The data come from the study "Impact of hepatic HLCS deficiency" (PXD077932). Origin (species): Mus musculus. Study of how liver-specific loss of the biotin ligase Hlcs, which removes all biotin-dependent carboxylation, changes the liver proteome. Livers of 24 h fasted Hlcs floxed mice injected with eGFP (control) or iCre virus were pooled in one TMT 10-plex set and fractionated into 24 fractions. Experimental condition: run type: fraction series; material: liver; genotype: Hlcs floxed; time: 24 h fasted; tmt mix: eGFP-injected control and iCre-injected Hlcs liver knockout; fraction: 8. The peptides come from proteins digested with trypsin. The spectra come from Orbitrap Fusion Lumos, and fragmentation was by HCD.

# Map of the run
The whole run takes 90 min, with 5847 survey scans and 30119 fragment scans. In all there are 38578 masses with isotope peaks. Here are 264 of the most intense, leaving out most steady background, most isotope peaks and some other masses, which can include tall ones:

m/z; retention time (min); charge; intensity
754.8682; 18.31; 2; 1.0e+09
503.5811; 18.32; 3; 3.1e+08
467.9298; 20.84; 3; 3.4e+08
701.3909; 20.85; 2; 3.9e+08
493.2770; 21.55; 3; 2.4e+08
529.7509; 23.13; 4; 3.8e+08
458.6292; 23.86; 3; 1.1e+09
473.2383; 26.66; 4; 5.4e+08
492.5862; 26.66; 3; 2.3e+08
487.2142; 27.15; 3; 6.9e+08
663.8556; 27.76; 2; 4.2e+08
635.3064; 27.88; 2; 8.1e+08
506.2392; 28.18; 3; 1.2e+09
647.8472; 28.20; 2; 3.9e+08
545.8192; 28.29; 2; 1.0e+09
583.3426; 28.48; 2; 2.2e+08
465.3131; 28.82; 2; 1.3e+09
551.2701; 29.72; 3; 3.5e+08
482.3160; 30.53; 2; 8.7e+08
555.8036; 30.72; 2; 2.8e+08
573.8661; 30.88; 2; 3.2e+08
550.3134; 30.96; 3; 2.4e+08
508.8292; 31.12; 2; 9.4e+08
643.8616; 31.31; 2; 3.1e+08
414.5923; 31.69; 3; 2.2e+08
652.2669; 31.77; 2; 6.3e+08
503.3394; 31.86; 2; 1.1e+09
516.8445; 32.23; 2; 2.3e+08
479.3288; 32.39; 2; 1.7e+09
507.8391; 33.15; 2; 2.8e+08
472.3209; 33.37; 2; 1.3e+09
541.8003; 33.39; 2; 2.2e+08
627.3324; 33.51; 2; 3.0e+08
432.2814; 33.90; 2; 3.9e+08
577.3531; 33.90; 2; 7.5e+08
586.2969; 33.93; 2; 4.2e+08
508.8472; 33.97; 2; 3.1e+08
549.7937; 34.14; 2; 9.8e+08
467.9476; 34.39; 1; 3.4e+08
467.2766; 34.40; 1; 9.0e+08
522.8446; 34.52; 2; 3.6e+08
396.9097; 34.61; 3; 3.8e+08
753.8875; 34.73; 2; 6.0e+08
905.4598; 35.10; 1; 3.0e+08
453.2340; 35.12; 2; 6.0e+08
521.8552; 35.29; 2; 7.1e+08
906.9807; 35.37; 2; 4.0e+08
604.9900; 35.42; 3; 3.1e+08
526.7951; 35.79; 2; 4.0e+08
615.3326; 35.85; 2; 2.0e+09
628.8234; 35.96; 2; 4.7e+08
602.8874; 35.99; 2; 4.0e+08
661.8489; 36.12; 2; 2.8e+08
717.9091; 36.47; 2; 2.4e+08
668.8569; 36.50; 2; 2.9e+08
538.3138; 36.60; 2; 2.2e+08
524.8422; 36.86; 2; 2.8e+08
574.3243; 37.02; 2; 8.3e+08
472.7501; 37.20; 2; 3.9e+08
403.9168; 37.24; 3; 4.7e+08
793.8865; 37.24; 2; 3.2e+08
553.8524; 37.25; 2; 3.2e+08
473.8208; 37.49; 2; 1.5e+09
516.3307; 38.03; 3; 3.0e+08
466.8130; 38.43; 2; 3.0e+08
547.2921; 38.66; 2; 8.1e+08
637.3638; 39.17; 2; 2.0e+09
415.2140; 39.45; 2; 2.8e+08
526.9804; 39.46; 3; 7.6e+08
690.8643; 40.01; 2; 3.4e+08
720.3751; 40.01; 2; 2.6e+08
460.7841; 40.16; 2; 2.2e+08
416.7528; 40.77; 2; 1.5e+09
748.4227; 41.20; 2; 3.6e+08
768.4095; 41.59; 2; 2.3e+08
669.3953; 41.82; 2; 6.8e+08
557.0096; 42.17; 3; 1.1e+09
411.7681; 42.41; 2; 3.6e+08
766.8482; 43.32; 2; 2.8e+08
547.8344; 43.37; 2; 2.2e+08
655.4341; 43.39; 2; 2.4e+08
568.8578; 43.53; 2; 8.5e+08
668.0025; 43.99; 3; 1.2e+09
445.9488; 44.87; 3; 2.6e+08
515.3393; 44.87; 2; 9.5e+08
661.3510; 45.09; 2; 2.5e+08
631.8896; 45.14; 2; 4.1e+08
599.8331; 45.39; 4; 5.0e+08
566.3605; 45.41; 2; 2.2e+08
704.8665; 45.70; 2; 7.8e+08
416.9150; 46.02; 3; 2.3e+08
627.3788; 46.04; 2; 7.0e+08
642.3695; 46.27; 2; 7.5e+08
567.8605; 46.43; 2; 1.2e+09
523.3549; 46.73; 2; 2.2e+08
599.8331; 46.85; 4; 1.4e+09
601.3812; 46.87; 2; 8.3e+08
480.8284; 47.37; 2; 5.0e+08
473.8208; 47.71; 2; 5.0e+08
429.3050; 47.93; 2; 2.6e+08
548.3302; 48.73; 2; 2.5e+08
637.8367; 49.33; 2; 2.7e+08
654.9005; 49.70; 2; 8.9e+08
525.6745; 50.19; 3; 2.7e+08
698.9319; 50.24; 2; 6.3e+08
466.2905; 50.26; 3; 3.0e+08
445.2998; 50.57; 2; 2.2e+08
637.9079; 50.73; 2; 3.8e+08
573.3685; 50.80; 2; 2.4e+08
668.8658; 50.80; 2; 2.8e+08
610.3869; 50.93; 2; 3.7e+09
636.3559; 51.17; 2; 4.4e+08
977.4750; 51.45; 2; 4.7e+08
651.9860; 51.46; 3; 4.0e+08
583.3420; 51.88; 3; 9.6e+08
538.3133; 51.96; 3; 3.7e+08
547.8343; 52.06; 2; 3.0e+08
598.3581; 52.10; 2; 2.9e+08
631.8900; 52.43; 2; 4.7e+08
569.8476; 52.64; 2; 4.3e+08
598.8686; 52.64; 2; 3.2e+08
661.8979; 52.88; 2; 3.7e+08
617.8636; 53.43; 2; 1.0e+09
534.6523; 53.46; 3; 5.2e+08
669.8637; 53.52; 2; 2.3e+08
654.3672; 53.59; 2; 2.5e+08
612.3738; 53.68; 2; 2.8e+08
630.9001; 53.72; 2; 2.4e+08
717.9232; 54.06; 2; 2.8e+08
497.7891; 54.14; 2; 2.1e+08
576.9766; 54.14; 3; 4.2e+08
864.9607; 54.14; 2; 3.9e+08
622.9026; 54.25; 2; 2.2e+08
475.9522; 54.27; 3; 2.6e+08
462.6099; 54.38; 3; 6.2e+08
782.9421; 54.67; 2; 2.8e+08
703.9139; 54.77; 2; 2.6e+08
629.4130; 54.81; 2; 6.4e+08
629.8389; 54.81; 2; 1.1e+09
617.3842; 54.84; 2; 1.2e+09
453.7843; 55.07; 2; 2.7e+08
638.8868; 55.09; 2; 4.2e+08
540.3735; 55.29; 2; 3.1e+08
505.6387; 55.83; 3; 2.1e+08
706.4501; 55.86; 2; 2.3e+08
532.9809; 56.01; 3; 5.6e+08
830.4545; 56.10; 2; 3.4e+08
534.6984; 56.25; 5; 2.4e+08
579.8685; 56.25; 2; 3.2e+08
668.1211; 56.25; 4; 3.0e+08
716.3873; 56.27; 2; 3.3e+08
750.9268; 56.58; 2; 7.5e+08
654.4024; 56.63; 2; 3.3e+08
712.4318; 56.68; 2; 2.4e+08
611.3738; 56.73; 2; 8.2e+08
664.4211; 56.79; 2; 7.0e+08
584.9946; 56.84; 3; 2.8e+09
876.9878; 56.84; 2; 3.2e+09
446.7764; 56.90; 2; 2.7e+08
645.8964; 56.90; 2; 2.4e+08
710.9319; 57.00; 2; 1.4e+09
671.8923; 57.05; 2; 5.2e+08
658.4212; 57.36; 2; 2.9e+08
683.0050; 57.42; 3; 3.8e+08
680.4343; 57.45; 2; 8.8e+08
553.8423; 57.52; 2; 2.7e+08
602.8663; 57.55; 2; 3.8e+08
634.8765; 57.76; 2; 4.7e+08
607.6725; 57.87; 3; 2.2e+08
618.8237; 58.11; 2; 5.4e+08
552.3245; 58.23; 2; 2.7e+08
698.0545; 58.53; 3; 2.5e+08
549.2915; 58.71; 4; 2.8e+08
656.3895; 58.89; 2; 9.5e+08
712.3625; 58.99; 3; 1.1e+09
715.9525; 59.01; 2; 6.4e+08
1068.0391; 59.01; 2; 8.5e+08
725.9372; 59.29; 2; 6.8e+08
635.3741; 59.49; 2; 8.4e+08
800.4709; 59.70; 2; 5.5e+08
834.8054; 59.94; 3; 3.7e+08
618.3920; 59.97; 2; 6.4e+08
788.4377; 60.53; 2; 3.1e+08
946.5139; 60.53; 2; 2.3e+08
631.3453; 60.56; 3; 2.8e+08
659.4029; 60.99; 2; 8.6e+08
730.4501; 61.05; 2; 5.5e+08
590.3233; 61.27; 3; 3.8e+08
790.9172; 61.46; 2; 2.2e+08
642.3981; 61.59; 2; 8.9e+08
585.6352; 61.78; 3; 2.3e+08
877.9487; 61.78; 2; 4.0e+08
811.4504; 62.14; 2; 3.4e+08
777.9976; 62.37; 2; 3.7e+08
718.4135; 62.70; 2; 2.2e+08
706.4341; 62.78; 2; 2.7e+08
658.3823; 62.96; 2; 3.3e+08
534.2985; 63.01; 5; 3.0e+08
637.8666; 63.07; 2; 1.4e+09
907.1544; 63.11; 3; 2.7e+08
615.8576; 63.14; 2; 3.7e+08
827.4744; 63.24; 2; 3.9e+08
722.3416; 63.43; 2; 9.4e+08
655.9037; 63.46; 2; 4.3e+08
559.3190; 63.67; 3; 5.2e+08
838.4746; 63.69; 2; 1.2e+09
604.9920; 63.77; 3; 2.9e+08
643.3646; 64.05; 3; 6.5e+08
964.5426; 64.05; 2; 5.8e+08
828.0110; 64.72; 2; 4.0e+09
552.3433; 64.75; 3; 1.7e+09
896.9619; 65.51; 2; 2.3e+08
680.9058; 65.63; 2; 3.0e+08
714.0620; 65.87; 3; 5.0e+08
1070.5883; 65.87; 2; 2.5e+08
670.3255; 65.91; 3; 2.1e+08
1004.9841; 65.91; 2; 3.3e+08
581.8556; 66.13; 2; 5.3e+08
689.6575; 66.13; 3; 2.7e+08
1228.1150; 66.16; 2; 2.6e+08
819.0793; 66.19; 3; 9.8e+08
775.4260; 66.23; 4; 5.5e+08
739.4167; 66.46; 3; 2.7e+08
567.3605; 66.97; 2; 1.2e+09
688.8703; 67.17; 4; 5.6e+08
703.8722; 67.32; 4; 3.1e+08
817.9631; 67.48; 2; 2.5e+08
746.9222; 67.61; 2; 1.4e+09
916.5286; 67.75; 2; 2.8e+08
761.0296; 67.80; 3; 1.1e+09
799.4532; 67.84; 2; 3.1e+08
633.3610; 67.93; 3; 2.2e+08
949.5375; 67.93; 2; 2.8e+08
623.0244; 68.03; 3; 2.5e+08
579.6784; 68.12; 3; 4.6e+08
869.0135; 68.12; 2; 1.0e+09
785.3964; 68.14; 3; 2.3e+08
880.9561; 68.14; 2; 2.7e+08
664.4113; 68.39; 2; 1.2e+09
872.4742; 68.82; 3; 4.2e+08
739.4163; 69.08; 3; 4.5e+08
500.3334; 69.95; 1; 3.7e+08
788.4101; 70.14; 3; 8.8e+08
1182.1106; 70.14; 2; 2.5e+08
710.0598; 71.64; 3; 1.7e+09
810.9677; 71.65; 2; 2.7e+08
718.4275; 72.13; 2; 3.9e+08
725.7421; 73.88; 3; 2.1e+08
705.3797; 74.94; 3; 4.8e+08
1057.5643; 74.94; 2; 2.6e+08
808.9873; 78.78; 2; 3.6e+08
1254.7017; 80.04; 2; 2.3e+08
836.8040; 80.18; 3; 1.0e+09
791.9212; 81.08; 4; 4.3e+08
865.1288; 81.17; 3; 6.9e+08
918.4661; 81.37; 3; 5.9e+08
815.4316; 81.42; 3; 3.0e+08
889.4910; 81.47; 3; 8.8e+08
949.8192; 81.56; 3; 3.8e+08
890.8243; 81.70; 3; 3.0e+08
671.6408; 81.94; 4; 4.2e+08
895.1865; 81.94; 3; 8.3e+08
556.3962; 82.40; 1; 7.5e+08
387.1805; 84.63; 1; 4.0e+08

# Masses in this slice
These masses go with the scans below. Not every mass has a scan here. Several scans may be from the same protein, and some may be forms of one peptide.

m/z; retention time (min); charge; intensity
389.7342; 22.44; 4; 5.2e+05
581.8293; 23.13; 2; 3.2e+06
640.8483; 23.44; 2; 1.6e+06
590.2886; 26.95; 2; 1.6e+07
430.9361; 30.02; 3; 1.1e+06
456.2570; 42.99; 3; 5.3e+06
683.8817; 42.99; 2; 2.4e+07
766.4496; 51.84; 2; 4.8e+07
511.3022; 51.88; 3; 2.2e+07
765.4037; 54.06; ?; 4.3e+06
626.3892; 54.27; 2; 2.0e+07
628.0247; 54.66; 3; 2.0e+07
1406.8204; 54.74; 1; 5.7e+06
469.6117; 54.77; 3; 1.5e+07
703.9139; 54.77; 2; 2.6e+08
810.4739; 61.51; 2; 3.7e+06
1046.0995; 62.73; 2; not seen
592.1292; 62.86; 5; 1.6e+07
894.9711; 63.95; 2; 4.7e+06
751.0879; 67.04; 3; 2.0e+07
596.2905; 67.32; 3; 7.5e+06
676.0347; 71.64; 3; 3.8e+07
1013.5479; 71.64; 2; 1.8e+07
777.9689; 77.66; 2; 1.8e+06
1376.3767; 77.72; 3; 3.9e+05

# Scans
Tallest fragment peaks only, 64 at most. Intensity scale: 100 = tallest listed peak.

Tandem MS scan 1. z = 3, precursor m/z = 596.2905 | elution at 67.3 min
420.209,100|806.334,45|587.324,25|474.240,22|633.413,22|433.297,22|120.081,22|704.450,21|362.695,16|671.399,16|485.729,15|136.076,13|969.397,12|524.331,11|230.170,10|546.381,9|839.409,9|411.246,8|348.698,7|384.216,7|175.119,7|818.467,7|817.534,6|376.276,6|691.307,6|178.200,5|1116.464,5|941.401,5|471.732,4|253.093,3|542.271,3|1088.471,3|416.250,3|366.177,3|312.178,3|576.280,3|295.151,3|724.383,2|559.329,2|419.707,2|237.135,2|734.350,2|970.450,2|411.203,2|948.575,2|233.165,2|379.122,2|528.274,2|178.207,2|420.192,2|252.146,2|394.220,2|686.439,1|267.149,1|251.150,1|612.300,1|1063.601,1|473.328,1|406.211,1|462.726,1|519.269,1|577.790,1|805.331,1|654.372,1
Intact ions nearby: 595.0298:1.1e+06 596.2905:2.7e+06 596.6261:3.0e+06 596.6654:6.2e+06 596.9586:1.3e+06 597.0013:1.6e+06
Ion assignments: imm. F at 120.081, imm. Y at 136.076, y1 at 175.119, tag ion at 230.170, y2-NH3 at 295.151, y2 at 312.178, y3-NH3 at 394.220, y3 at 411.246, b1 at 416.250, y4 at 524.331, b2 at 576.280, y5-NH3 at 654.372, y5 at 671.399, b3 at 691.307, b4 at 806.334, y6 at 818.467, a5 at 941.401, b5 at 969.397, a6 at 1088.471, b6 at 1116.464
Call: [+229.1629]-WC[+57.0215]DDYFFIVHR (confidence 0.99)
Protein: Oxygen-dependent coproporphyrinogen-III oxidase, mitochondrial (Cpox, P36552)
Probably mixed in: [+229.1629]-EDLHDMLASLGK[+229.1629]/3 at m/z 596.33, with y1 at 376.276, y2 at 433.297, b2 at 474.240, y3 at 546.381, b3 at 587.324, y4 at 633.413, y5 at 704.450, b4 at 724.383, y6 at 817.534, b5 at 839.409, y7 at 948.575, b6 at 970.450, y8 at 1063.601

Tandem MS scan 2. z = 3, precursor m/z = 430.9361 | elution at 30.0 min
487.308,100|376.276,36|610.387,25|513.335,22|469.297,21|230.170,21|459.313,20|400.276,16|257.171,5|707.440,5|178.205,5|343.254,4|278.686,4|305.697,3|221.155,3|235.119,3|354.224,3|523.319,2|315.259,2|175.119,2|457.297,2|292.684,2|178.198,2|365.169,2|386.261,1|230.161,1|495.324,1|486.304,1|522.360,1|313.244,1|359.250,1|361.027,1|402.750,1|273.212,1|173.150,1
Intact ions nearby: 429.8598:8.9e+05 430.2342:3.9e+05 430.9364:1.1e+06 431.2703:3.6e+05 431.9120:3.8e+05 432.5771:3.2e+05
Ion assignments: tag ion at 230.170, internal PH at 235.119, y2 2+ at 257.171, y3 2+ at 305.697, a1 at 315.259, b1 at 343.254, y4 2+ at 354.224, y1-NH3 at 359.250, y1 at 376.276, b2 at 400.276, y5 2+ at 402.750, a3 at 459.313, b3-H2O at 469.297, b3 at 487.308, y2-H2O at 495.324, y2 at 513.335, y3 at 610.387, y4 at 707.440
Call: [+229.1629]-LGSPPPHK[+229.1629] (confidence 0.99)
Protein: Switch-associated protein 70 (Swap70, Q6A028)

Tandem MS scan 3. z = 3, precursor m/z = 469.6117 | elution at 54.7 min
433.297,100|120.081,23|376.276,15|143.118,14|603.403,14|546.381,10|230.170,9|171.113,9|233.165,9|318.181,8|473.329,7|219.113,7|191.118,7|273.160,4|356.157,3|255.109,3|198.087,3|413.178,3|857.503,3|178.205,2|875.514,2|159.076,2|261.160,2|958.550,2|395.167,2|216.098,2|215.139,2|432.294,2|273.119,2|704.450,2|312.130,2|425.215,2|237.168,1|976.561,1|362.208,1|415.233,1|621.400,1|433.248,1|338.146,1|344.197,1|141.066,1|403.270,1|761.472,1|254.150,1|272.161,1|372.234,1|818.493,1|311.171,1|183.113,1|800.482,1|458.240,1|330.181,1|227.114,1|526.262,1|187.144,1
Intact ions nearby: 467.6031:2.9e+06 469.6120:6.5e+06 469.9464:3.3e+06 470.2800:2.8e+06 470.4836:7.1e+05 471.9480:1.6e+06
Ion assignments: imm. F at 120.081, internal TG-H2O at 141.066, a2 at 143.118, internal TG at 159.076, b2 at 171.113, internal IT-CO at 187.144, internal AF-CO at 191.118, internal TGG-H2O at 198.087, internal IT at 215.139, internal TGG at 216.098, internal AF at 219.113, tag ion at 230.170, internal FI-CO at 233.165, internal ITG-H2O at 254.150, internal FI at 261.160, internal ITG at 272.161, internal TGGG at 273.119, b3 at 318.181, internal FIT-H2O at 344.197, internal FIT at 362.208, y6-H2O 2+ at 372.234, y1 at 376.276, y2 at 433.297, y3 at 546.381, y4 at 603.403, y5 at 704.450, y6 at 761.472, y7-H2O at 800.482, y7 at 818.493, y8-H2O at 857.503, y8 at 875.514, y9-H2O at 958.550, y9 at 976.561
Call: VAFITGGGTGLGK[+229.1629] (confidence 0.99)
Protein: 2,4-dienoyl-CoA reductase [(3E)-enoyl-CoA-producing], mitochondrial (Decr1, Q9CQ62)

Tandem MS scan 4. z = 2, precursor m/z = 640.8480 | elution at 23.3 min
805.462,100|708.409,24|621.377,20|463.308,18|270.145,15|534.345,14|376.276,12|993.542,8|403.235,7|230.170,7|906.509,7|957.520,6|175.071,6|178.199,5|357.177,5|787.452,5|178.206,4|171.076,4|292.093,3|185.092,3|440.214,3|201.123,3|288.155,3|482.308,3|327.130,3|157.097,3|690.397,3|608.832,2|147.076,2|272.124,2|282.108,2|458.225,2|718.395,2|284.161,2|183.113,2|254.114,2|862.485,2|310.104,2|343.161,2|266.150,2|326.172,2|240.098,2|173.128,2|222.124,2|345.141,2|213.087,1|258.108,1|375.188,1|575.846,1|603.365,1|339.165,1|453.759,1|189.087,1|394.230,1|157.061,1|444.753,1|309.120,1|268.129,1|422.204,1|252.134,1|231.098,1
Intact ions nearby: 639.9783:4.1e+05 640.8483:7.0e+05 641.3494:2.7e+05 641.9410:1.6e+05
Ion assignments: a2 at 147.076, b2-H2O at 157.061, internal PS-CO at 157.097, internal ST-H2O at 171.076, internal SL-CO at 173.128, b2 at 175.071, internal SL-H2O at 183.113, internal PS at 185.092, internal ST at 189.087, internal SL at 201.123, tag ion at 230.170, internal PSS-H2O at 254.114, b3-H2O at 270.145, internal PSS at 272.124, b3 at 288.155, internal PSSA at 343.161, b4-H2O at 357.177, b4 at 375.188, y1 at 376.276, y6-H2O 2+ at 394.230, y6 2+ at 403.235, y7-H2O 2+ at 444.753, y7 2+ at 453.759, b5-H2O at 458.225, y2 at 463.308, y3 at 534.345, y4-H2O at 603.365, y4 at 621.377, y5-H2O at 690.397, y5 at 708.409, y6-H2O at 787.452, y6 at 805.462, y7 at 906.509, y8 at 993.542
Call: SSLSTPSSASK[+229.1629] (confidence 0.99)
Protein: CD2-associated protein (Cd2ap, Q9JLQ0)

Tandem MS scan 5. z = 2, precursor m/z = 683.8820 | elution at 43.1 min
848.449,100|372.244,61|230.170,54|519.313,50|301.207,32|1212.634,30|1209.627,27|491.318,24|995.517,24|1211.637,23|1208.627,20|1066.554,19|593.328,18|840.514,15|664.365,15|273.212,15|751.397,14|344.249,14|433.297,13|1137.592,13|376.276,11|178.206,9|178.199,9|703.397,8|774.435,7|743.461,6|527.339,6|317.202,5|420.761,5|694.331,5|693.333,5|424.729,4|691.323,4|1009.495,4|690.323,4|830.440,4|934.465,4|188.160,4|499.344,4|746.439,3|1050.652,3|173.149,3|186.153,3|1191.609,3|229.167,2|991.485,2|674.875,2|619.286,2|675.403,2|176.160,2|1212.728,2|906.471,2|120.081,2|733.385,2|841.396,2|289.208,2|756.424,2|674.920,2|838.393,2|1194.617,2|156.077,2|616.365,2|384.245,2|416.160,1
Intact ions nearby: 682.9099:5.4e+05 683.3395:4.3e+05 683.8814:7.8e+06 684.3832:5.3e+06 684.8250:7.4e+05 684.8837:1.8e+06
Ion assignments: imm. F at 120.081, tag ion at 230.170, a1 at 273.212, b1 at 301.207, a2 at 344.249, b2 at 372.244, y1 at 376.276, internal PSAC[+57.0215] at 416.160, y6 2+ at 424.729, y2 at 433.297, a3 at 491.318, b3 at 519.313, y3 at 593.328, b4 at 616.365, y4 at 664.365, prec-H2O 2+ at 674.875, a5 at 675.403, b5 at 703.397, y5-H2O at 733.385, a6 at 746.439, y5 at 751.397, b6-H2O at 756.424, b6 at 774.435, y6-H2O at 830.440, y6 at 848.449, a7 at 906.471, b7 at 934.465, b8 at 991.485, y7 at 995.517, y8 at 1066.554
Call: [+229.1629]-AAFPSAC[+57.0215]GK[+229.1629] (confidence 0.99)
Protein: Phosphoenolpyruvate carboxykinase, cytosolic [GTP] (Pck1, Q9Z2V4) (or a close relative)

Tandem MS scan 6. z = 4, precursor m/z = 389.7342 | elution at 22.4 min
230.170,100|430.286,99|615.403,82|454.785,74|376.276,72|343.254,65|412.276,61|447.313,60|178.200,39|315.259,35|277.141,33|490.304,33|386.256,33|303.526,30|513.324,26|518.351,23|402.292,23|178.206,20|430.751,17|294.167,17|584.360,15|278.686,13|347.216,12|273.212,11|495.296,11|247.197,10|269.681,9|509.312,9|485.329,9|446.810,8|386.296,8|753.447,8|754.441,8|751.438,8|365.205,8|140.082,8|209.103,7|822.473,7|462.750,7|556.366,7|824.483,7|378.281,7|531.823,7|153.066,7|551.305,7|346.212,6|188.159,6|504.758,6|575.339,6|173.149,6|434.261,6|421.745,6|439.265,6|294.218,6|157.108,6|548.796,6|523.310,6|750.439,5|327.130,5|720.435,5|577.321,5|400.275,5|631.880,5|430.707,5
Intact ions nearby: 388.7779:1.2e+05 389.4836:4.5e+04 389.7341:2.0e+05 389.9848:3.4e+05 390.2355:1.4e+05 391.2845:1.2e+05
Ion assignments: internal AH at 209.103, tag ion at 230.170, internal HR at 294.167, y6 3+ at 303.526, a1 at 315.259, b1 at 343.254, internal AHR at 365.205, y1 at 376.276, y5 2+ at 386.256, a2 at 402.292, b2-H2O at 412.276, b2 at 430.286, y2 at 447.313, y6 2+ at 454.785, b6-NH3 2+ at 462.750, y7 2+ at 490.304, b3-CH4SO at 513.324, y3 at 518.351, b3 at 577.321, b4-CH4SO at 584.360, y4 at 615.403
Call: [+229.1629]-LSM[+15.9949]AHRPAAK[+229.1629] (confidence 0.99)
Protein: Phosphoenolpyruvate carboxykinase, cytosolic [GTP] (Pck1, Q9Z2V4)

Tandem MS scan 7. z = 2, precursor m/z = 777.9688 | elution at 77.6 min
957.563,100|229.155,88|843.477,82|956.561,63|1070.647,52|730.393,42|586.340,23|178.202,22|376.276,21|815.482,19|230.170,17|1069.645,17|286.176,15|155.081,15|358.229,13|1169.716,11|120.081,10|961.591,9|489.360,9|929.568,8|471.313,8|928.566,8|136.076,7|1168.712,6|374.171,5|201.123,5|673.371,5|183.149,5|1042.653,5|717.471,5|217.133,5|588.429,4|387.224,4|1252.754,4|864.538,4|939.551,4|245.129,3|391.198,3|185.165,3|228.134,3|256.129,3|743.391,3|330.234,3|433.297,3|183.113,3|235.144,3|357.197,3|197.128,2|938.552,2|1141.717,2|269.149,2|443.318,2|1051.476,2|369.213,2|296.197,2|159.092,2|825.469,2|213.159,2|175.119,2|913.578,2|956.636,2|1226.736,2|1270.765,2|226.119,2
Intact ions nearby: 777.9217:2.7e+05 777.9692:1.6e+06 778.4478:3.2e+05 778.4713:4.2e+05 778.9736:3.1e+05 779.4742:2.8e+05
Ion assignments: none made
Call: unassigned

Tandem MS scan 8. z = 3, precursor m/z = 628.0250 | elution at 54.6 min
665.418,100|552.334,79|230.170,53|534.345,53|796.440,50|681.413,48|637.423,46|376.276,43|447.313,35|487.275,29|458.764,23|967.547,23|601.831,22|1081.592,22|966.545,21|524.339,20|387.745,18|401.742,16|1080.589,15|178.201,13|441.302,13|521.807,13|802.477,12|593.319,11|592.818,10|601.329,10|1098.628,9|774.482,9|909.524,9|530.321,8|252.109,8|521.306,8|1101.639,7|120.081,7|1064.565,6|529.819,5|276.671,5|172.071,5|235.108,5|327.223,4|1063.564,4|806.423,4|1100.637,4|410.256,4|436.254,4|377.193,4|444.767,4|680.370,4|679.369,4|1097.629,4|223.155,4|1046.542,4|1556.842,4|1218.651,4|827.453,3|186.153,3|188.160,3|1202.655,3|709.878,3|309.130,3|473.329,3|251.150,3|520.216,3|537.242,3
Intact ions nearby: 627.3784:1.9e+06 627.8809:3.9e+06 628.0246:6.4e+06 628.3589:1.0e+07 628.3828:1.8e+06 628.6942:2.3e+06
Ion assignments: imm. F at 120.081, internal NG at 172.071, internal LH-CO at 223.155, tag ion at 230.170, internal FS at 235.108, internal LH at 251.150, internal HN at 252.109, internal HNG at 309.130, b1 at 327.223, y1 at 376.276, b5 2+ at 401.742, y2 at 447.313, b6 2+ at 458.764, b7 2+ at 487.275, a3 at 524.339, y3 at 534.345, b3 at 552.334, b9-NH3 2+ at 592.818, b9-NH3 2+ isotope at 593.319, b9 2+ at 601.329, a4 at 637.423, b4 at 665.418, y4 at 681.413, a5 at 774.482, y5 at 796.440, b5 at 802.477, y6 at 909.524, y7 at 966.545, y7 isotope at 967.547, y8-NH3 at 1063.564, y8 at 1080.589
Call: [+229.1629]-PPQLHNGLDFSAK[+229.1629] (confidence 0.99)
Protein: Phosphoenolpyruvate carboxykinase, cytosolic [GTP] (Pck1, Q9Z2V4)

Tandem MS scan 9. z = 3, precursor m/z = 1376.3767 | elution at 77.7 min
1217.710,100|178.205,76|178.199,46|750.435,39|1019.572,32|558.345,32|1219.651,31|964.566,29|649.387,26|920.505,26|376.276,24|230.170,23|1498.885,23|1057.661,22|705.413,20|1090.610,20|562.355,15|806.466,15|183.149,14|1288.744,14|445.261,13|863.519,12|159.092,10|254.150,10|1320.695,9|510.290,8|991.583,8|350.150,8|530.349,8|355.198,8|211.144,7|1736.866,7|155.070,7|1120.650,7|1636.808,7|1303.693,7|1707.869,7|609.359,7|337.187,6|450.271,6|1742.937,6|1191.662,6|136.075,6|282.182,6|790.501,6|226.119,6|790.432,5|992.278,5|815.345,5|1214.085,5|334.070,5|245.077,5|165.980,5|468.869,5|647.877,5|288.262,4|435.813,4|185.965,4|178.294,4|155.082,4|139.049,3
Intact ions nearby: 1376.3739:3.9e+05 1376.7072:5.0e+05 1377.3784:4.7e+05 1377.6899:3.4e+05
Ion assignments: imm. Y at 136.075, internal PG at 155.082, imm. W at 159.092, internal PL-CO at 183.149, internal PL at 211.144, internal APG at 226.119, tag ion at 230.170, internal DE at 245.077, internal PGV at 254.150, internal PLA at 282.182, internal YW at 350.150, internal PGVT at 355.198, y1 at 376.276, b2 at 445.261, a3 at 530.349, b3 at 558.345, y2 at 562.355, y9 2+ at 609.359, y3 at 649.387, b4 at 705.413, y4 at 750.435, b5 at 806.466, y5 at 863.519, b6 at 920.505, y6 at 964.566, a7 at 991.583, b7 at 1019.572, b8 at 1090.610, y8 at 1120.650, a9 at 1191.662, y9 at 1217.710, b9 at 1219.651, y10 at 1288.744, b10 at 1320.695, y12 at 1498.885, b14 at 1636.808
Call: [+229.1629]-NTIFTNVAETSDGGVYWEGIDEPLAPGVTITSWK[+229.1629] picked at isotope +1 (confidence 0.99)
Protein: Phosphoenolpyruvate carboxykinase, cytosolic [GTP] (Pck1, Q9Z2V4)

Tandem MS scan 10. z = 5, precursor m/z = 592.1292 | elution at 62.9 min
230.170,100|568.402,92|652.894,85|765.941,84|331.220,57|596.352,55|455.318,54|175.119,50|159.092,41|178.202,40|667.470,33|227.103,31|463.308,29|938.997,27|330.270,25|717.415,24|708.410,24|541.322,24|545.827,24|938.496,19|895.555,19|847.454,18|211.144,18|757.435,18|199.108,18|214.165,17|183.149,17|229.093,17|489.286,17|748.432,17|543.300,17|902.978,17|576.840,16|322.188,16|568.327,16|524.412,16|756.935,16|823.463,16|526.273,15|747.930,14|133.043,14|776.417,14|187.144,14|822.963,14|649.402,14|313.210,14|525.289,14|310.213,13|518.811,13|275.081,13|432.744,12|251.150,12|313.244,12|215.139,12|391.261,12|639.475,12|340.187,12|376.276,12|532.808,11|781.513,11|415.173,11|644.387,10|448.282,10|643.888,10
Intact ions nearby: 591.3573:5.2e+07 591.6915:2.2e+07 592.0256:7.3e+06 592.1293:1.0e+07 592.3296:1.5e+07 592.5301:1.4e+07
Ion assignments: imm. C(cam) at 133.043, imm. W at 159.092, y1 at 175.119, internal PL-CO at 183.149, internal LT-CO at 187.144, internal PE-CO at 199.108, internal PL at 211.144, internal LT at 215.139, internal PE at 227.103, internal NN at 229.093, tag ion at 230.170, internal HL at 251.150, internal C[+57.0215]N at 275.081, internal PLV at 310.213, y2-H2O at 313.210, internal IAH at 322.188, a1 at 330.270, y2 at 331.220, internal PEL at 340.187, b5 2+ at 391.261, internal NNW at 415.173, y7 2+ at 432.744, b6 2+ at 448.282, b2 at 455.318, y8 2+ at 489.286, y4-H2O at 525.289, y4-NH3 at 526.273, b7-NH3 2+ at 532.808, b7 2+ at 541.322, y4 at 543.300, y9 2+ at 545.827, b8-NH3 2+ at 568.327, b3 at 568.402, b8 2+ at 576.840, y10 2+ at 596.352, a4 at 639.475, y11-H2O 2+ at 643.888, y11-NH3 2+ at 644.387, y11 2+ at 652.894, b4 at 667.470, y12-H2O 2+ at 708.410, y12 2+ at 717.415, y13-H2O 2+ at 756.935, y13-NH3 2+ at 757.435, y13 2+ at 765.941, y6-NH3 at 776.417, b5 at 781.513, y14 2+ at 822.963, y14 2+ isotope at 823.463, y7-NH3 at 847.454, b6 at 895.555, y15 2+ at 902.978, y16 2+ at 938.496, y16 2+ isotope at 938.997
Call: K[+229.1629]PLVNNWAC[+57.0215]NPELTLIAHLPDRR (confidence 0.99)
Protein: Phosphoenolpyruvate carboxykinase, cytosolic [GTP] (Pck1, Q9Z2V4)

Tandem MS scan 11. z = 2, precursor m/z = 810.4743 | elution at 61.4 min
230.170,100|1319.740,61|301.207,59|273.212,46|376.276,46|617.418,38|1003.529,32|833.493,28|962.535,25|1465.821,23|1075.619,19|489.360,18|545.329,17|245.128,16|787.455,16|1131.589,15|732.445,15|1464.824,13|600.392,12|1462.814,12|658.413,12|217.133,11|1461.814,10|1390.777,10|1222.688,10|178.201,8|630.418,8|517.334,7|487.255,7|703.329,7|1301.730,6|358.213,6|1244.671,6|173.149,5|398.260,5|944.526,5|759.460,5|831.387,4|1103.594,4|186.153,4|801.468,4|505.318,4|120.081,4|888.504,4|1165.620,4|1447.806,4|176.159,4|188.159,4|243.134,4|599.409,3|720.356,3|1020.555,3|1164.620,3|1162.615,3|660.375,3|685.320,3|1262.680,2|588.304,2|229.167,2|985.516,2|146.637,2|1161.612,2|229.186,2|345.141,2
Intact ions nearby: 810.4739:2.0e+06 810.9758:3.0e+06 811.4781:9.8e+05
Ion assignments: imm. F at 120.081, internal PF-CO at 217.133, tag ion at 230.170, internal LE at 243.134, internal PF at 245.128, a1 at 273.212, b1 at 301.207, internal TDQ at 345.141, internal PFL at 358.213, y1 at 376.276, b2 at 398.260, internal PFLE at 487.255, y2 at 489.360, a3 at 517.334, b3 at 545.329, internal PFLET at 588.304, y3-H2O at 599.409, y3-NH3 at 600.392, y3 at 617.418, a4 at 630.418, b4 at 658.413, y9 2+ at 660.375, internal PFLETD at 703.329, y4 at 732.445, a5 at 759.460, b5 at 787.455, prec-H2O 2+ at 801.468, y5 at 833.493, b6 at 888.504, y6-H2O at 944.526, y6 at 962.535, b7-H2O at 985.516, b7 at 1003.529, y7 at 1075.619, a8 at 1103.594, b8 at 1131.589, y8 at 1222.688, b9 at 1244.671, y9-H2O at 1301.730, y9 at 1319.740
Call: [+229.1629]-APFLETDQLK[+229.1629] (confidence 0.99)
Protein: CD166 antigen (Alcam, Q61490)

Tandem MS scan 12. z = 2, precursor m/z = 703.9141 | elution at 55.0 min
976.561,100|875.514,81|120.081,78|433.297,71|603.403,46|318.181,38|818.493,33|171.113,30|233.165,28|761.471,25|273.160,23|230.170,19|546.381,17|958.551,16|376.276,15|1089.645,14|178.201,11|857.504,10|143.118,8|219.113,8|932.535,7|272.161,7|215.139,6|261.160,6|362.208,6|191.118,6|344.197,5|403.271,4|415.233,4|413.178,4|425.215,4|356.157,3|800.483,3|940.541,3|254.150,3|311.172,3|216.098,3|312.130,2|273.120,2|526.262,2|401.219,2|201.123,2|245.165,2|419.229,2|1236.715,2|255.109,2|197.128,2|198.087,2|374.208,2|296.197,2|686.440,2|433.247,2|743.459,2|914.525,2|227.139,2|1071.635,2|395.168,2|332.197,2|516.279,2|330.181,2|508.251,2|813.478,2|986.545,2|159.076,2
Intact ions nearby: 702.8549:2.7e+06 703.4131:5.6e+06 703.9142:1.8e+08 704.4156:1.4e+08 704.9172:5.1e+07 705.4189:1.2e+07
The same neutral mass as scan 3, in a different charge state and at about the same time. Shared peaks include scan 3's y1, y2, y3, y4, y6, y7, y8 and y9.
Ion assignments: imm. F at 120.081, a2 at 143.118, internal TG at 159.076, b2 at 171.113, internal AF-CO at 191.118, internal IT-H2O at 197.128, internal TGG-H2O at 198.087, internal IT at 215.139, internal TGG at 216.098, internal AF at 219.113, tag ion at 230.170, internal FI-CO at 233.165, internal ITG-H2O at 254.150, internal FI at 261.160, internal ITG at 272.161, internal TGGG at 273.120, b3 at 318.181, internal AFI at 332.197, internal FIT-H2O at 344.197, internal FIT at 362.208, y1 at 376.276, internal FITG at 419.229, internal AFIT at 433.247, y2 at 433.297, y3 at 546.381, y4 at 603.403, y5-H2O at 686.440, y6-H2O at 743.459, y6 at 761.471, y7-H2O at 800.483, y7 at 818.493, y8-H2O at 857.504, y8 at 875.514, y9-H2O at 958.551, y9 at 976.561, y10-H2O at 1071.635, y10 at 1089.645, y11 at 1236.715
Call: VAFITGGGTGLGK[+229.1629] (confidence 0.99)
Protein: 2,4-dienoyl-CoA reductase [(3E)-enoyl-CoA-producing], mitochondrial (Decr1, Q9CQ62)

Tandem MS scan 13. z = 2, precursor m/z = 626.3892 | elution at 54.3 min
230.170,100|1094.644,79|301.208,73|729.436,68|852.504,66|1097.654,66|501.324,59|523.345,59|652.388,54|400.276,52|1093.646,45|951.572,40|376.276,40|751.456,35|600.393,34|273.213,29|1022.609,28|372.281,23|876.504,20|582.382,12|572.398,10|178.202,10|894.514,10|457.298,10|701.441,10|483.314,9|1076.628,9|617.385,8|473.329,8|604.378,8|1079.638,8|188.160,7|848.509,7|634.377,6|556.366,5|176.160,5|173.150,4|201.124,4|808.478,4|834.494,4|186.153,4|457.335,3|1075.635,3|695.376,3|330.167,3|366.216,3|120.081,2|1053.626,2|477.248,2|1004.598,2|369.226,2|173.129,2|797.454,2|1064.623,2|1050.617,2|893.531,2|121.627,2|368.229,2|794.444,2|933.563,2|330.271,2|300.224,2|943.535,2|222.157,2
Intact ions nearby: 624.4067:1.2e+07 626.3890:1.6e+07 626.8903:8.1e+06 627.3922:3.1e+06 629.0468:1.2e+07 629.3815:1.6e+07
Ion assignments: imm. F at 120.081, internal VT-CO at 173.129, internal VT at 201.124, tag ion at 230.170, a1 at 273.213, b1 at 301.208, internal TVE at 330.167, a2 at 372.281, y1 at 376.276, b2 at 400.276, a3 at 473.329, b3-H2O at 483.314, b3 at 501.324, y2 at 523.345, a4 at 572.398, b4-H2O at 582.382, b4 at 600.393, prec-H2O 2+ at 617.385, y3-H2O at 634.377, y3 at 652.388, a5 at 701.441, b5 at 729.436, y4 at 751.456, y5-H2O at 834.494, a6 at 848.509, y5 at 852.504, b6 at 876.504, y6-H2O at 933.563, y6 at 951.572
Call: [+229.1629]-AVTVEFK[+229.1629] (confidence 0.99)
Protein: SEC24 homolog D, COPII coat complex component (Sec24d, Q6NXL1)

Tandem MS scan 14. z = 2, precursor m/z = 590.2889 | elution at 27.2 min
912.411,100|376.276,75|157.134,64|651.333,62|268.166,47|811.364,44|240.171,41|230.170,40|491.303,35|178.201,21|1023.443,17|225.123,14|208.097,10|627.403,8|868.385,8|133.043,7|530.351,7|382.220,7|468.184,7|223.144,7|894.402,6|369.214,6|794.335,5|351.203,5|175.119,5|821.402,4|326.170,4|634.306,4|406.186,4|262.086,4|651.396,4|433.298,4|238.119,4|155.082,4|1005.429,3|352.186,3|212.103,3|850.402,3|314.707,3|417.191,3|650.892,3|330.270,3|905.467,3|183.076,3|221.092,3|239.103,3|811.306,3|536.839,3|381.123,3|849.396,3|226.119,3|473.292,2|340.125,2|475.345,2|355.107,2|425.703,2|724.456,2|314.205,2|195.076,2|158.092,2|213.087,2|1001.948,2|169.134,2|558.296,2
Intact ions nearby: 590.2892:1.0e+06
Ion assignments: none made
Call: none found

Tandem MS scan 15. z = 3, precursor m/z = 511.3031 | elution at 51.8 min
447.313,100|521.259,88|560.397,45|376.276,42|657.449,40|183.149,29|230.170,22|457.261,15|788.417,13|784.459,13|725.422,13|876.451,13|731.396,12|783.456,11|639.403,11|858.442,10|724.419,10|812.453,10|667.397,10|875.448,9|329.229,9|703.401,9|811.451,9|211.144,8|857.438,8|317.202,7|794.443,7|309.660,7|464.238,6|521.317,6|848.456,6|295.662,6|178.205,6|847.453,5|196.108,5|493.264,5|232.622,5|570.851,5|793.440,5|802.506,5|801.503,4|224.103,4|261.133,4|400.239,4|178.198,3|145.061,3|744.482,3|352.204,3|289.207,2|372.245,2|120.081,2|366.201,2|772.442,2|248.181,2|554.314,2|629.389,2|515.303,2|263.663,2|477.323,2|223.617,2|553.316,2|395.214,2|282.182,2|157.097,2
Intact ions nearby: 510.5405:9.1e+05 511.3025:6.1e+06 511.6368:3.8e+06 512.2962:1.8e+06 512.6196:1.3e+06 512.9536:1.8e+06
Ion assignments: internal GS at 145.061, internal PL-CO at 183.149, internal PL at 211.144, tag ion at 230.170, internal PLA at 282.182, a1 at 289.207, b1 at 317.202, y4 2+ at 329.229, y1 at 376.276, b2-CH4SO at 400.239, y2 at 447.313, b3-CH4SO at 457.261, b2 at 464.238, a3 at 493.264, b3 at 521.259, b4-CH4SO at 554.314, y3 at 560.397, y4 at 657.449, b5-CH4SO at 667.397, a5 at 703.401, b6-CH4SO at 724.419, b5 at 731.396, y5 at 744.482, b6 at 788.417, y6 at 801.503, b7-CH4SO at 811.451, a7 at 847.453, b7-H2O at 857.438, b7 at 875.448
Call: [+229.1629]-SM[+15.9949]GPLGSPLAK[+229.1629] (confidence 0.99)
Protein: Phosphoenolpyruvate carboxykinase, cytosolic [GTP] (Pck1, Q9Z2V4)

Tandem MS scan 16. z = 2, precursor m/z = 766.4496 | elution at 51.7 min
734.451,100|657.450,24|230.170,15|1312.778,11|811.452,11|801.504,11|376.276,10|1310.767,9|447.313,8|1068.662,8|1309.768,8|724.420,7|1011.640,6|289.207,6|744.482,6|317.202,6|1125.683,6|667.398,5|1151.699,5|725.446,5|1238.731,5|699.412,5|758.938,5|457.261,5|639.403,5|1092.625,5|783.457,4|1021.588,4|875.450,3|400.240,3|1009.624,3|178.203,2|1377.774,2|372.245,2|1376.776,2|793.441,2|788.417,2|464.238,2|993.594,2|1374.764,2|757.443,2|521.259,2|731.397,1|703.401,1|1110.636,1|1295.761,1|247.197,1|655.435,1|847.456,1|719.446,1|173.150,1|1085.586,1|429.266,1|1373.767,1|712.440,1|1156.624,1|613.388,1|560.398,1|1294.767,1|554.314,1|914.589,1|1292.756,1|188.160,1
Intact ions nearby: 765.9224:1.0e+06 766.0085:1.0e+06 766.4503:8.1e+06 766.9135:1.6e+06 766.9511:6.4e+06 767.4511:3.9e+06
The same neutral mass as scan 15, in a different charge state and at about the same time. The peaks in common include scan 15's b6, b7, y1, y2, y3, y4, y5 and y6.
Ion assignments: tag ion at 230.170, a1 at 289.207, b1 at 317.202, y1 at 376.276, b2-CH4SO at 400.240, y2 at 447.313, b3-CH4SO at 457.261, b2 at 464.238, b3 at 521.259, b4-CH4SO at 554.314, y3 at 560.398, y4 at 657.450, b5-CH4SO at 667.398, a5 at 703.401, b6-CH4SO at 724.420, b5 at 731.397, prec-CH4SO 2+ at 734.451, y5 at 744.482, prec-H2O 2+ at 757.443, b6 at 788.417, y6 at 801.504, b7-CH4SO at 811.452, a7 at 847.456, b7 at 875.450, y7 at 914.589, y8 at 1011.640, b9-CH4SO at 1021.588, y9 at 1068.662, b9 at 1085.586, b10-CH4SO at 1092.625, y10-CH4SO at 1151.699, b10 at 1156.624
Call: [+229.1629]-SM[+15.9949]GPLGSPLAK[+229.1629] (confidence 0.99)
Protein: Phosphoenolpyruvate carboxykinase, cytosolic [GTP] (Pck1, Q9Z2V4)

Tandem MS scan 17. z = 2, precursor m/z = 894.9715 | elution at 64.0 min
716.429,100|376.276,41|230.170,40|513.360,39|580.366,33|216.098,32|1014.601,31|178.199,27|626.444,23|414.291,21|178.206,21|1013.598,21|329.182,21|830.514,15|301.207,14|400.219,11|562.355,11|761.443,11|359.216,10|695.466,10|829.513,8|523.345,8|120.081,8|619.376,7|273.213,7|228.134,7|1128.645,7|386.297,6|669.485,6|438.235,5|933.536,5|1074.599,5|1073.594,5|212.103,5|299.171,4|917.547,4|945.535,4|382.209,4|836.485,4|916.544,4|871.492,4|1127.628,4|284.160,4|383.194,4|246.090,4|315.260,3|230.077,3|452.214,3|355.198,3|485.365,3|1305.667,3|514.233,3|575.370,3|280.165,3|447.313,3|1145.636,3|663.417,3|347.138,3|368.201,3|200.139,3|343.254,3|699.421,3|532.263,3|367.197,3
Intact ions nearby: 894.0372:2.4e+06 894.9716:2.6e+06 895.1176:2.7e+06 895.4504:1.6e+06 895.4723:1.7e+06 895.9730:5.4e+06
Ion assignments: b2 at 216.098, tag ion at 230.170, internal NLA at 299.171, b3 at 329.182, internal SLPG at 355.198, y1 at 376.276, b4-H2O at 382.209, b4-NH3 at 383.194, b4 at 400.219, b5-NH3 at 514.233, y2 at 562.355, y3 at 619.376, y4 at 716.429, y5 at 829.513, y6 at 916.544, y6 isotope at 917.547, y7 at 1013.598
Call: TNLAMMNPSLPGWK[+229.1629] (confidence 0.99)
Protein: Phosphoenolpyruvate carboxykinase, cytosolic [GTP] (Pck1, Q9Z2V4)

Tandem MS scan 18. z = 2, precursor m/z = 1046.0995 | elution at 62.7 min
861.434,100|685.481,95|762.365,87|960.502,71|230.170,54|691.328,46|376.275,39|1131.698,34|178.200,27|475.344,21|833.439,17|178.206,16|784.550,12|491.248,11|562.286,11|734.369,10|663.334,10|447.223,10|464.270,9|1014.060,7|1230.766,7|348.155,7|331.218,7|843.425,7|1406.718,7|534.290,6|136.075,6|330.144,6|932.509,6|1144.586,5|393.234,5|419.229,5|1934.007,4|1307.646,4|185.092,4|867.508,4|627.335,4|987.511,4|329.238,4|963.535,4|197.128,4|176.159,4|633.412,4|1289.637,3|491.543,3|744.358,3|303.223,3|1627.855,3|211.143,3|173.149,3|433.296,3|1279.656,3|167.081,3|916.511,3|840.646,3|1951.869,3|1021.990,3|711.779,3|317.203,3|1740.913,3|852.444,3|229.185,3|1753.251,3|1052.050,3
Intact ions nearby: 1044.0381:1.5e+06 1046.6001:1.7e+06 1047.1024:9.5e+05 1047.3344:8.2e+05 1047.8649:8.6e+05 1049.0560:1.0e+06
Ion assignments: imm. Y at 136.075, internal PS-H2O at 167.081, internal PS at 185.092, internal VP at 197.128, internal PI at 211.143, tag ion at 230.170, a1 at 303.223, internal PSY-H2O at 330.144, b1 at 331.218, internal PSY at 348.155, y1 at 376.275, internal VPSY at 447.223, y2 at 475.344, b2 at 491.248, a3 at 534.290, b3 at 562.286, a4 at 663.334, y4 at 685.481, b4 at 691.328, a5 at 734.369, b5-H2O at 744.358, b5 at 762.365, y5 at 784.550, a6 at 833.439, b6-H2O at 843.425, b6 at 861.434, a7 at 932.509, b7 at 960.502, y8 at 1131.698, b9 at 1144.586, y9 at 1230.766, a10 at 1279.656, b10-H2O at 1289.637, b10 at 1307.646, b11 at 1406.718
Call: [+229.1629]-TC[+57.0215]AEAVVPSYVPIVK[+229.1629] (confidence 0.99)
Protein: Oxygen-dependent coproporphyrinogen-III oxidase, mitochondrial (Cpox, P36552)
Probably mixed in: [+229.1629]-YAPSGFYIASGDISGK[+229.1629]/2 at m/z 1046.06, with y2 at 433.296, b2 at 464.270, y4 at 633.412, b6 at 852.444, y8 at 963.535, y14 at 1627.855

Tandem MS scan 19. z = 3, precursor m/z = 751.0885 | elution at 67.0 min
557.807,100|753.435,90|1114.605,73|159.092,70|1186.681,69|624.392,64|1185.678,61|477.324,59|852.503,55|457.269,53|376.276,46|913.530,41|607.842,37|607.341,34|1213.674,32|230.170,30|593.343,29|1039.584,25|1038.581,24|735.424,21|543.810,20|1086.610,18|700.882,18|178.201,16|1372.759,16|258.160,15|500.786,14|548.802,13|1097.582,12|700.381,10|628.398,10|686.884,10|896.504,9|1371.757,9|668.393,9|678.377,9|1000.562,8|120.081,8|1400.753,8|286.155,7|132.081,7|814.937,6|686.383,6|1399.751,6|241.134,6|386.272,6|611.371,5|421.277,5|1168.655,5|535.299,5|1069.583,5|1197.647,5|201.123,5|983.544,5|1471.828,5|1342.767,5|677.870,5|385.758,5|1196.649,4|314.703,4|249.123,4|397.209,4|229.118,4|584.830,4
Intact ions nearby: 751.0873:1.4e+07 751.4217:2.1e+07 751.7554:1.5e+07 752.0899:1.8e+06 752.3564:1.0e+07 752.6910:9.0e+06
Ion assignments: imm. F at 120.081, imm. W at 159.092, internal LD-CO at 201.123, internal LD at 229.118, tag ion at 230.170, internal FT at 249.123, internal VW-CO at 258.160, internal VW at 286.155, b3 2+ at 314.703, y1 at 376.276, b1 at 386.272, b6 2+ at 457.269, y2 at 477.324, b7 2+ at 500.786, b8-H2O 2+ at 548.802, b8 2+ at 557.807, b9 2+ at 607.341, b9 2+ isotope at 607.842, b3-NH3 at 611.371, y3 at 624.392, b3 at 628.398, b4-NH3 at 668.393, b10 2+ at 700.381, y4-H2O at 735.424, y4 at 753.435, y5 at 852.503, b6-NH3 at 896.504, b6 at 913.530, b7-NH3 at 983.544, b7 at 1000.562, y6 at 1038.581, y6 isotope at 1039.584, a8 at 1086.610, b8-NH3 at 1097.582, b8 at 1114.605, a9 at 1185.678, a9 isotope at 1186.681, b9-NH3 at 1196.649, b9-NH3 isotope at 1197.647, b9 at 1213.674, a10 at 1371.757, b10 at 1399.751, b10 isotope at 1400.753
Call: [+229.1629]-RIEGLDSNVWVEFTK[+229.1629] (confidence 0.99)
Protein: Kynurenine--oxoglutarate transaminase 3 (Kyat3, Q71RI9)

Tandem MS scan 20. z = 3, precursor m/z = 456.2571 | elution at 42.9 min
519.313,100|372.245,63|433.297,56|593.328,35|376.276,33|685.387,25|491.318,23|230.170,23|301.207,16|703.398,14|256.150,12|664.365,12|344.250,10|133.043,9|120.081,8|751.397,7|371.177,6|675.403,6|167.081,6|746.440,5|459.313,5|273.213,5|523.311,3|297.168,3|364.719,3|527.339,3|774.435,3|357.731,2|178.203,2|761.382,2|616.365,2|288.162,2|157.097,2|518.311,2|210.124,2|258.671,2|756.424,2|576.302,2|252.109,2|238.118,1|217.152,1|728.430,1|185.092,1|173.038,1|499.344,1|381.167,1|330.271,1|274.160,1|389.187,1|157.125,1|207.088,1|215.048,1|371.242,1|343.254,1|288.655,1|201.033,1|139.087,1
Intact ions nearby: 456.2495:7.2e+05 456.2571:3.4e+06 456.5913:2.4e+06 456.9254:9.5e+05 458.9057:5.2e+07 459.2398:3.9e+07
The same neutral mass as scan 5, at another charge and at about the same time. The peaks in common include that scan's b4, b5, b6, y1, y2, y3, y4 and y5.
Ion assignments: imm. F at 120.081, imm. C(cam) at 133.043, internal PS-CO at 157.097, internal PS-H2O at 167.081, internal PS at 185.092, y2 2+ at 217.152, tag ion at 230.170, a1 at 273.213, y3-NH3 2+ at 288.655, y3 2+ at 297.168, b1 at 301.207, a2 at 344.250, b2 at 372.245, y1 at 376.276, y2 at 433.297, a3 at 491.318, b3 at 519.313, y3-NH3 at 576.302, y3 at 593.328, b4 at 616.365, y4 at 664.365, a5 at 675.403, b5-H2O at 685.387, b5 at 703.398, a6 at 746.440, y5 at 751.397, b6-H2O at 756.424, b6 at 774.435
Call: [+229.1629]-AAFPSAC[+57.0215]GK[+229.1629] (confidence 0.99)
Protein: Phosphoenolpyruvate carboxykinase, cytosolic [GTP] (Pck1, Q9Z2V4) (or a close relative)

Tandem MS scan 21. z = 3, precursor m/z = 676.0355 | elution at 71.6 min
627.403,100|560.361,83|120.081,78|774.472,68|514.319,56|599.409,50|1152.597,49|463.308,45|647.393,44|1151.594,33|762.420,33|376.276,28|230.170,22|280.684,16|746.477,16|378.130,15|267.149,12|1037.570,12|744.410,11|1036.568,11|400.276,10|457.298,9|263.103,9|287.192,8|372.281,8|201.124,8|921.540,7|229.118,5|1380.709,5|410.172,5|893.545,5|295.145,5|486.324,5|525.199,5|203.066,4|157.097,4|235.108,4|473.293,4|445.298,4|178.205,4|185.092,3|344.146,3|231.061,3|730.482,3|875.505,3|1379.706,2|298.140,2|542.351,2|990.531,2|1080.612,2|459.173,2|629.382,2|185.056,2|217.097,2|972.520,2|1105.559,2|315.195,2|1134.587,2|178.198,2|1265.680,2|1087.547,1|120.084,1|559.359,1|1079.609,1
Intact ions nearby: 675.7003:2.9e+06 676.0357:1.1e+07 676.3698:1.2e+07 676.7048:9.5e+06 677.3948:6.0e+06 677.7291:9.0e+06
Ion assignments: imm. F at 120.081, internal SP-CO at 157.097, internal DS-H2O at 185.056, internal SP at 185.092, internal DL-CO at 201.124, internal DS at 203.066, internal DL at 229.118, tag ion at 230.170, internal DD at 231.061, internal FD-CO at 235.108, internal FD at 263.103, internal FF-CO at 267.149, y3 2+ at 280.684, b1 at 287.192, internal FF at 295.145, y4-H2O 2+ at 315.195, internal DDL at 344.146, a2 at 372.281, y1 at 376.276, internal FDD at 378.130, b2 at 400.276, internal FFD at 410.172, y2-H2O at 445.298, b3 at 457.298, internal DDLD at 459.173, y2 at 463.308, a4 at 486.324, b4 at 514.319, internal FFDD at 525.199, y3-H2O at 542.351, y3 at 560.361, a5 at 599.409, b5 at 627.403, y4-H2O at 629.382, y4 at 647.393, y5-H2O at 744.410, a6 at 746.477, y5 at 762.420, b6 at 774.472, y6 at 875.505, a7 at 893.545, b7 at 921.540, y7-H2O at 972.520, y7 at 990.531, b8 at 1036.568, b8 isotope at 1037.570, y8-H2O at 1087.547, y8 at 1105.559, b9 at 1151.594, b11 at 1379.706
Call: [+229.1629]-GIGGIFFDDLDSPSK[+229.1629] (confidence 0.99)
Protein: Oxygen-dependent coproporphyrinogen-III oxidase, mitochondrial (Cpox, P36552)

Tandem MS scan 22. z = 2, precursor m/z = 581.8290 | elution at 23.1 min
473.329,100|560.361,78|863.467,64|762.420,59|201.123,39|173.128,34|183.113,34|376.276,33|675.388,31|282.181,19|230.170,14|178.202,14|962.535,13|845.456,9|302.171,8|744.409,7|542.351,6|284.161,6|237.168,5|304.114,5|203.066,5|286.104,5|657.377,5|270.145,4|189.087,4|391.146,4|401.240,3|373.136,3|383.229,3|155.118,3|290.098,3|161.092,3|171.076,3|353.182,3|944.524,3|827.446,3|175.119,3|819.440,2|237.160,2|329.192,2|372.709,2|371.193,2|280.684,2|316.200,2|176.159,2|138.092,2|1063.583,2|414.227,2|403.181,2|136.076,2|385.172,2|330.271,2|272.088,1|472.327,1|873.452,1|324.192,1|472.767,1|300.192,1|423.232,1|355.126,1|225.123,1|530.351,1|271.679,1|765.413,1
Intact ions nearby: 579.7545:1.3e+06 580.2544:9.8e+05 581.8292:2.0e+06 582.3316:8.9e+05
Ion assignments: internal TS-CO at 161.092, internal TS-H2O at 171.076, a2 at 173.128, b2-H2O at 183.113, internal TS at 189.087, b2 at 201.123, internal SD at 203.066, tag ion at 230.170, internal SDS-H2O at 272.088, b3-H2O at 282.181, internal TVT-H2O at 284.161, internal TSD-H2O at 286.104, internal SDS at 290.098, b3 at 300.192, internal TVT at 302.171, internal TSD at 304.114, y4-H2O 2+ at 329.192, y5-H2O 2+ at 372.709, y1 at 376.276, b4-H2O at 383.229, internal TSDS at 391.146, b4 at 401.240, internal VTSD at 403.181, y6-H2O 2+ at 423.232, y7-H2O 2+ at 472.767, y2 at 473.329, y3-H2O at 542.351, y3 at 560.361, y4-H2O at 657.377, y4 at 675.388, y5-H2O at 744.409, y5 at 762.420, y6-H2O at 845.456, y6 at 863.467, y7-H2O at 944.524, y7 at 962.535, y8 at 1063.583
Call: VTVTSDSPK[+229.1629] (confidence 0.99)
Protein: Solute carrier family 37 (glucose-6-phosphate transporter), member 4 (Slc37a4, A0A1L1SUI3)

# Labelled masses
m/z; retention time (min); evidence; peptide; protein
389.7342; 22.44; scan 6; [+229.1629]-LSM[+15.9949]AHRPAAK[+229.1629]; Pck1
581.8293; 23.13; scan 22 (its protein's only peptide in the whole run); VTVTSDSPK[+229.1629]; Slc37a4 (rests on one peptide)
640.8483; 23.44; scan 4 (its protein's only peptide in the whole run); SSLSTPSSASK[+229.1629]; Cd2ap (rests on one peptide)
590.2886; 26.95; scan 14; unassigned; -
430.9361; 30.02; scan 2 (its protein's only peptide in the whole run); [+229.1629]-LGSPPPHK[+229.1629]; Swap70 (rests on one peptide)
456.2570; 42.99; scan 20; [+229.1629]-AAFPSAC[+57.0215]GK[+229.1629]; Pck1 (or a close relative)
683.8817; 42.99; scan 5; [+229.1629]-AAFPSAC[+57.0215]GK[+229.1629]; Pck1 (or a close relative)
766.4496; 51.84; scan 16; [+229.1629]-SM[+15.9949]GPLGSPLAK[+229.1629]; Pck1
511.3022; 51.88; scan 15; [+229.1629]-SM[+15.9949]GPLGSPLAK[+229.1629]; Pck1
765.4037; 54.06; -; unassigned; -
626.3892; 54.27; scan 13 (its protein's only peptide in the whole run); [+229.1629]-AVTVEFK[+229.1629]; Sec24d (rests on one peptide)
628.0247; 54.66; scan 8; [+229.1629]-PPQLHNGLDFSAK[+229.1629]; Pck1
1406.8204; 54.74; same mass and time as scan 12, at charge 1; VAFITGGGTGLGK[+229.1629]; Decr1
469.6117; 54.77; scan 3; VAFITGGGTGLGK[+229.1629]; Decr1
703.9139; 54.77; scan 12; VAFITGGGTGLGK[+229.1629]; Decr1
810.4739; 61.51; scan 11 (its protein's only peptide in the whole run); [+229.1629]-APFLETDQLK[+229.1629]; Alcam (rests on one peptide)
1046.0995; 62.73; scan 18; [+229.1629]-TC[+57.0215]AEAVVPSYVPIVK[+229.1629]; Cpox
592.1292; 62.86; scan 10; K[+229.1629]PLVNNWAC[+57.0215]NPELTLIAHLPDRR; Pck1
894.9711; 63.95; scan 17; TNLAMMNPSLPGWK[+229.1629]; Pck1
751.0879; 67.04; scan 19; [+229.1629]-RIEGLDSNVWVEFTK[+229.1629]; Kyat3
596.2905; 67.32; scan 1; [+229.1629]-WC[+57.0215]DDYFFIVHR; Cpox
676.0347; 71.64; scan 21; [+229.1629]-GIGGIFFDDLDSPSK[+229.1629]; Cpox
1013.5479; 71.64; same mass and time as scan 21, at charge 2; [+229.1629]-GIGGIFFDDLDSPSK[+229.1629]; Cpox
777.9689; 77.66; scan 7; unassigned; -
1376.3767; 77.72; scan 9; [+229.1629]-NTIFTNVAETSDGGVYWEGIDEPLAPGVTITSWK[+229.1629] picked at isotope +1; Pck1

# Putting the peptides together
- Scans 1, 18 and 21: 3 peptides of Oxygen-dependent coproporphyrinogen-III oxidase, mitochondrial (Cpox, P36552). These scans cover residues 307-317, 322-336 and 345-359 of its 443 residues.
- Scans 5, 6, 8, 9, 10, 15, 16, 17 and 20: 7 peptides of Phosphoenolpyruvate carboxykinase, cytosolic [GTP] (Pck1, Q9Z2V4). These scans cover residues 2-14, 145-155, 204-226, 282-304, 354-387 and 498-507 of its 622 residues. 1 of the peptides could also come from a close relative.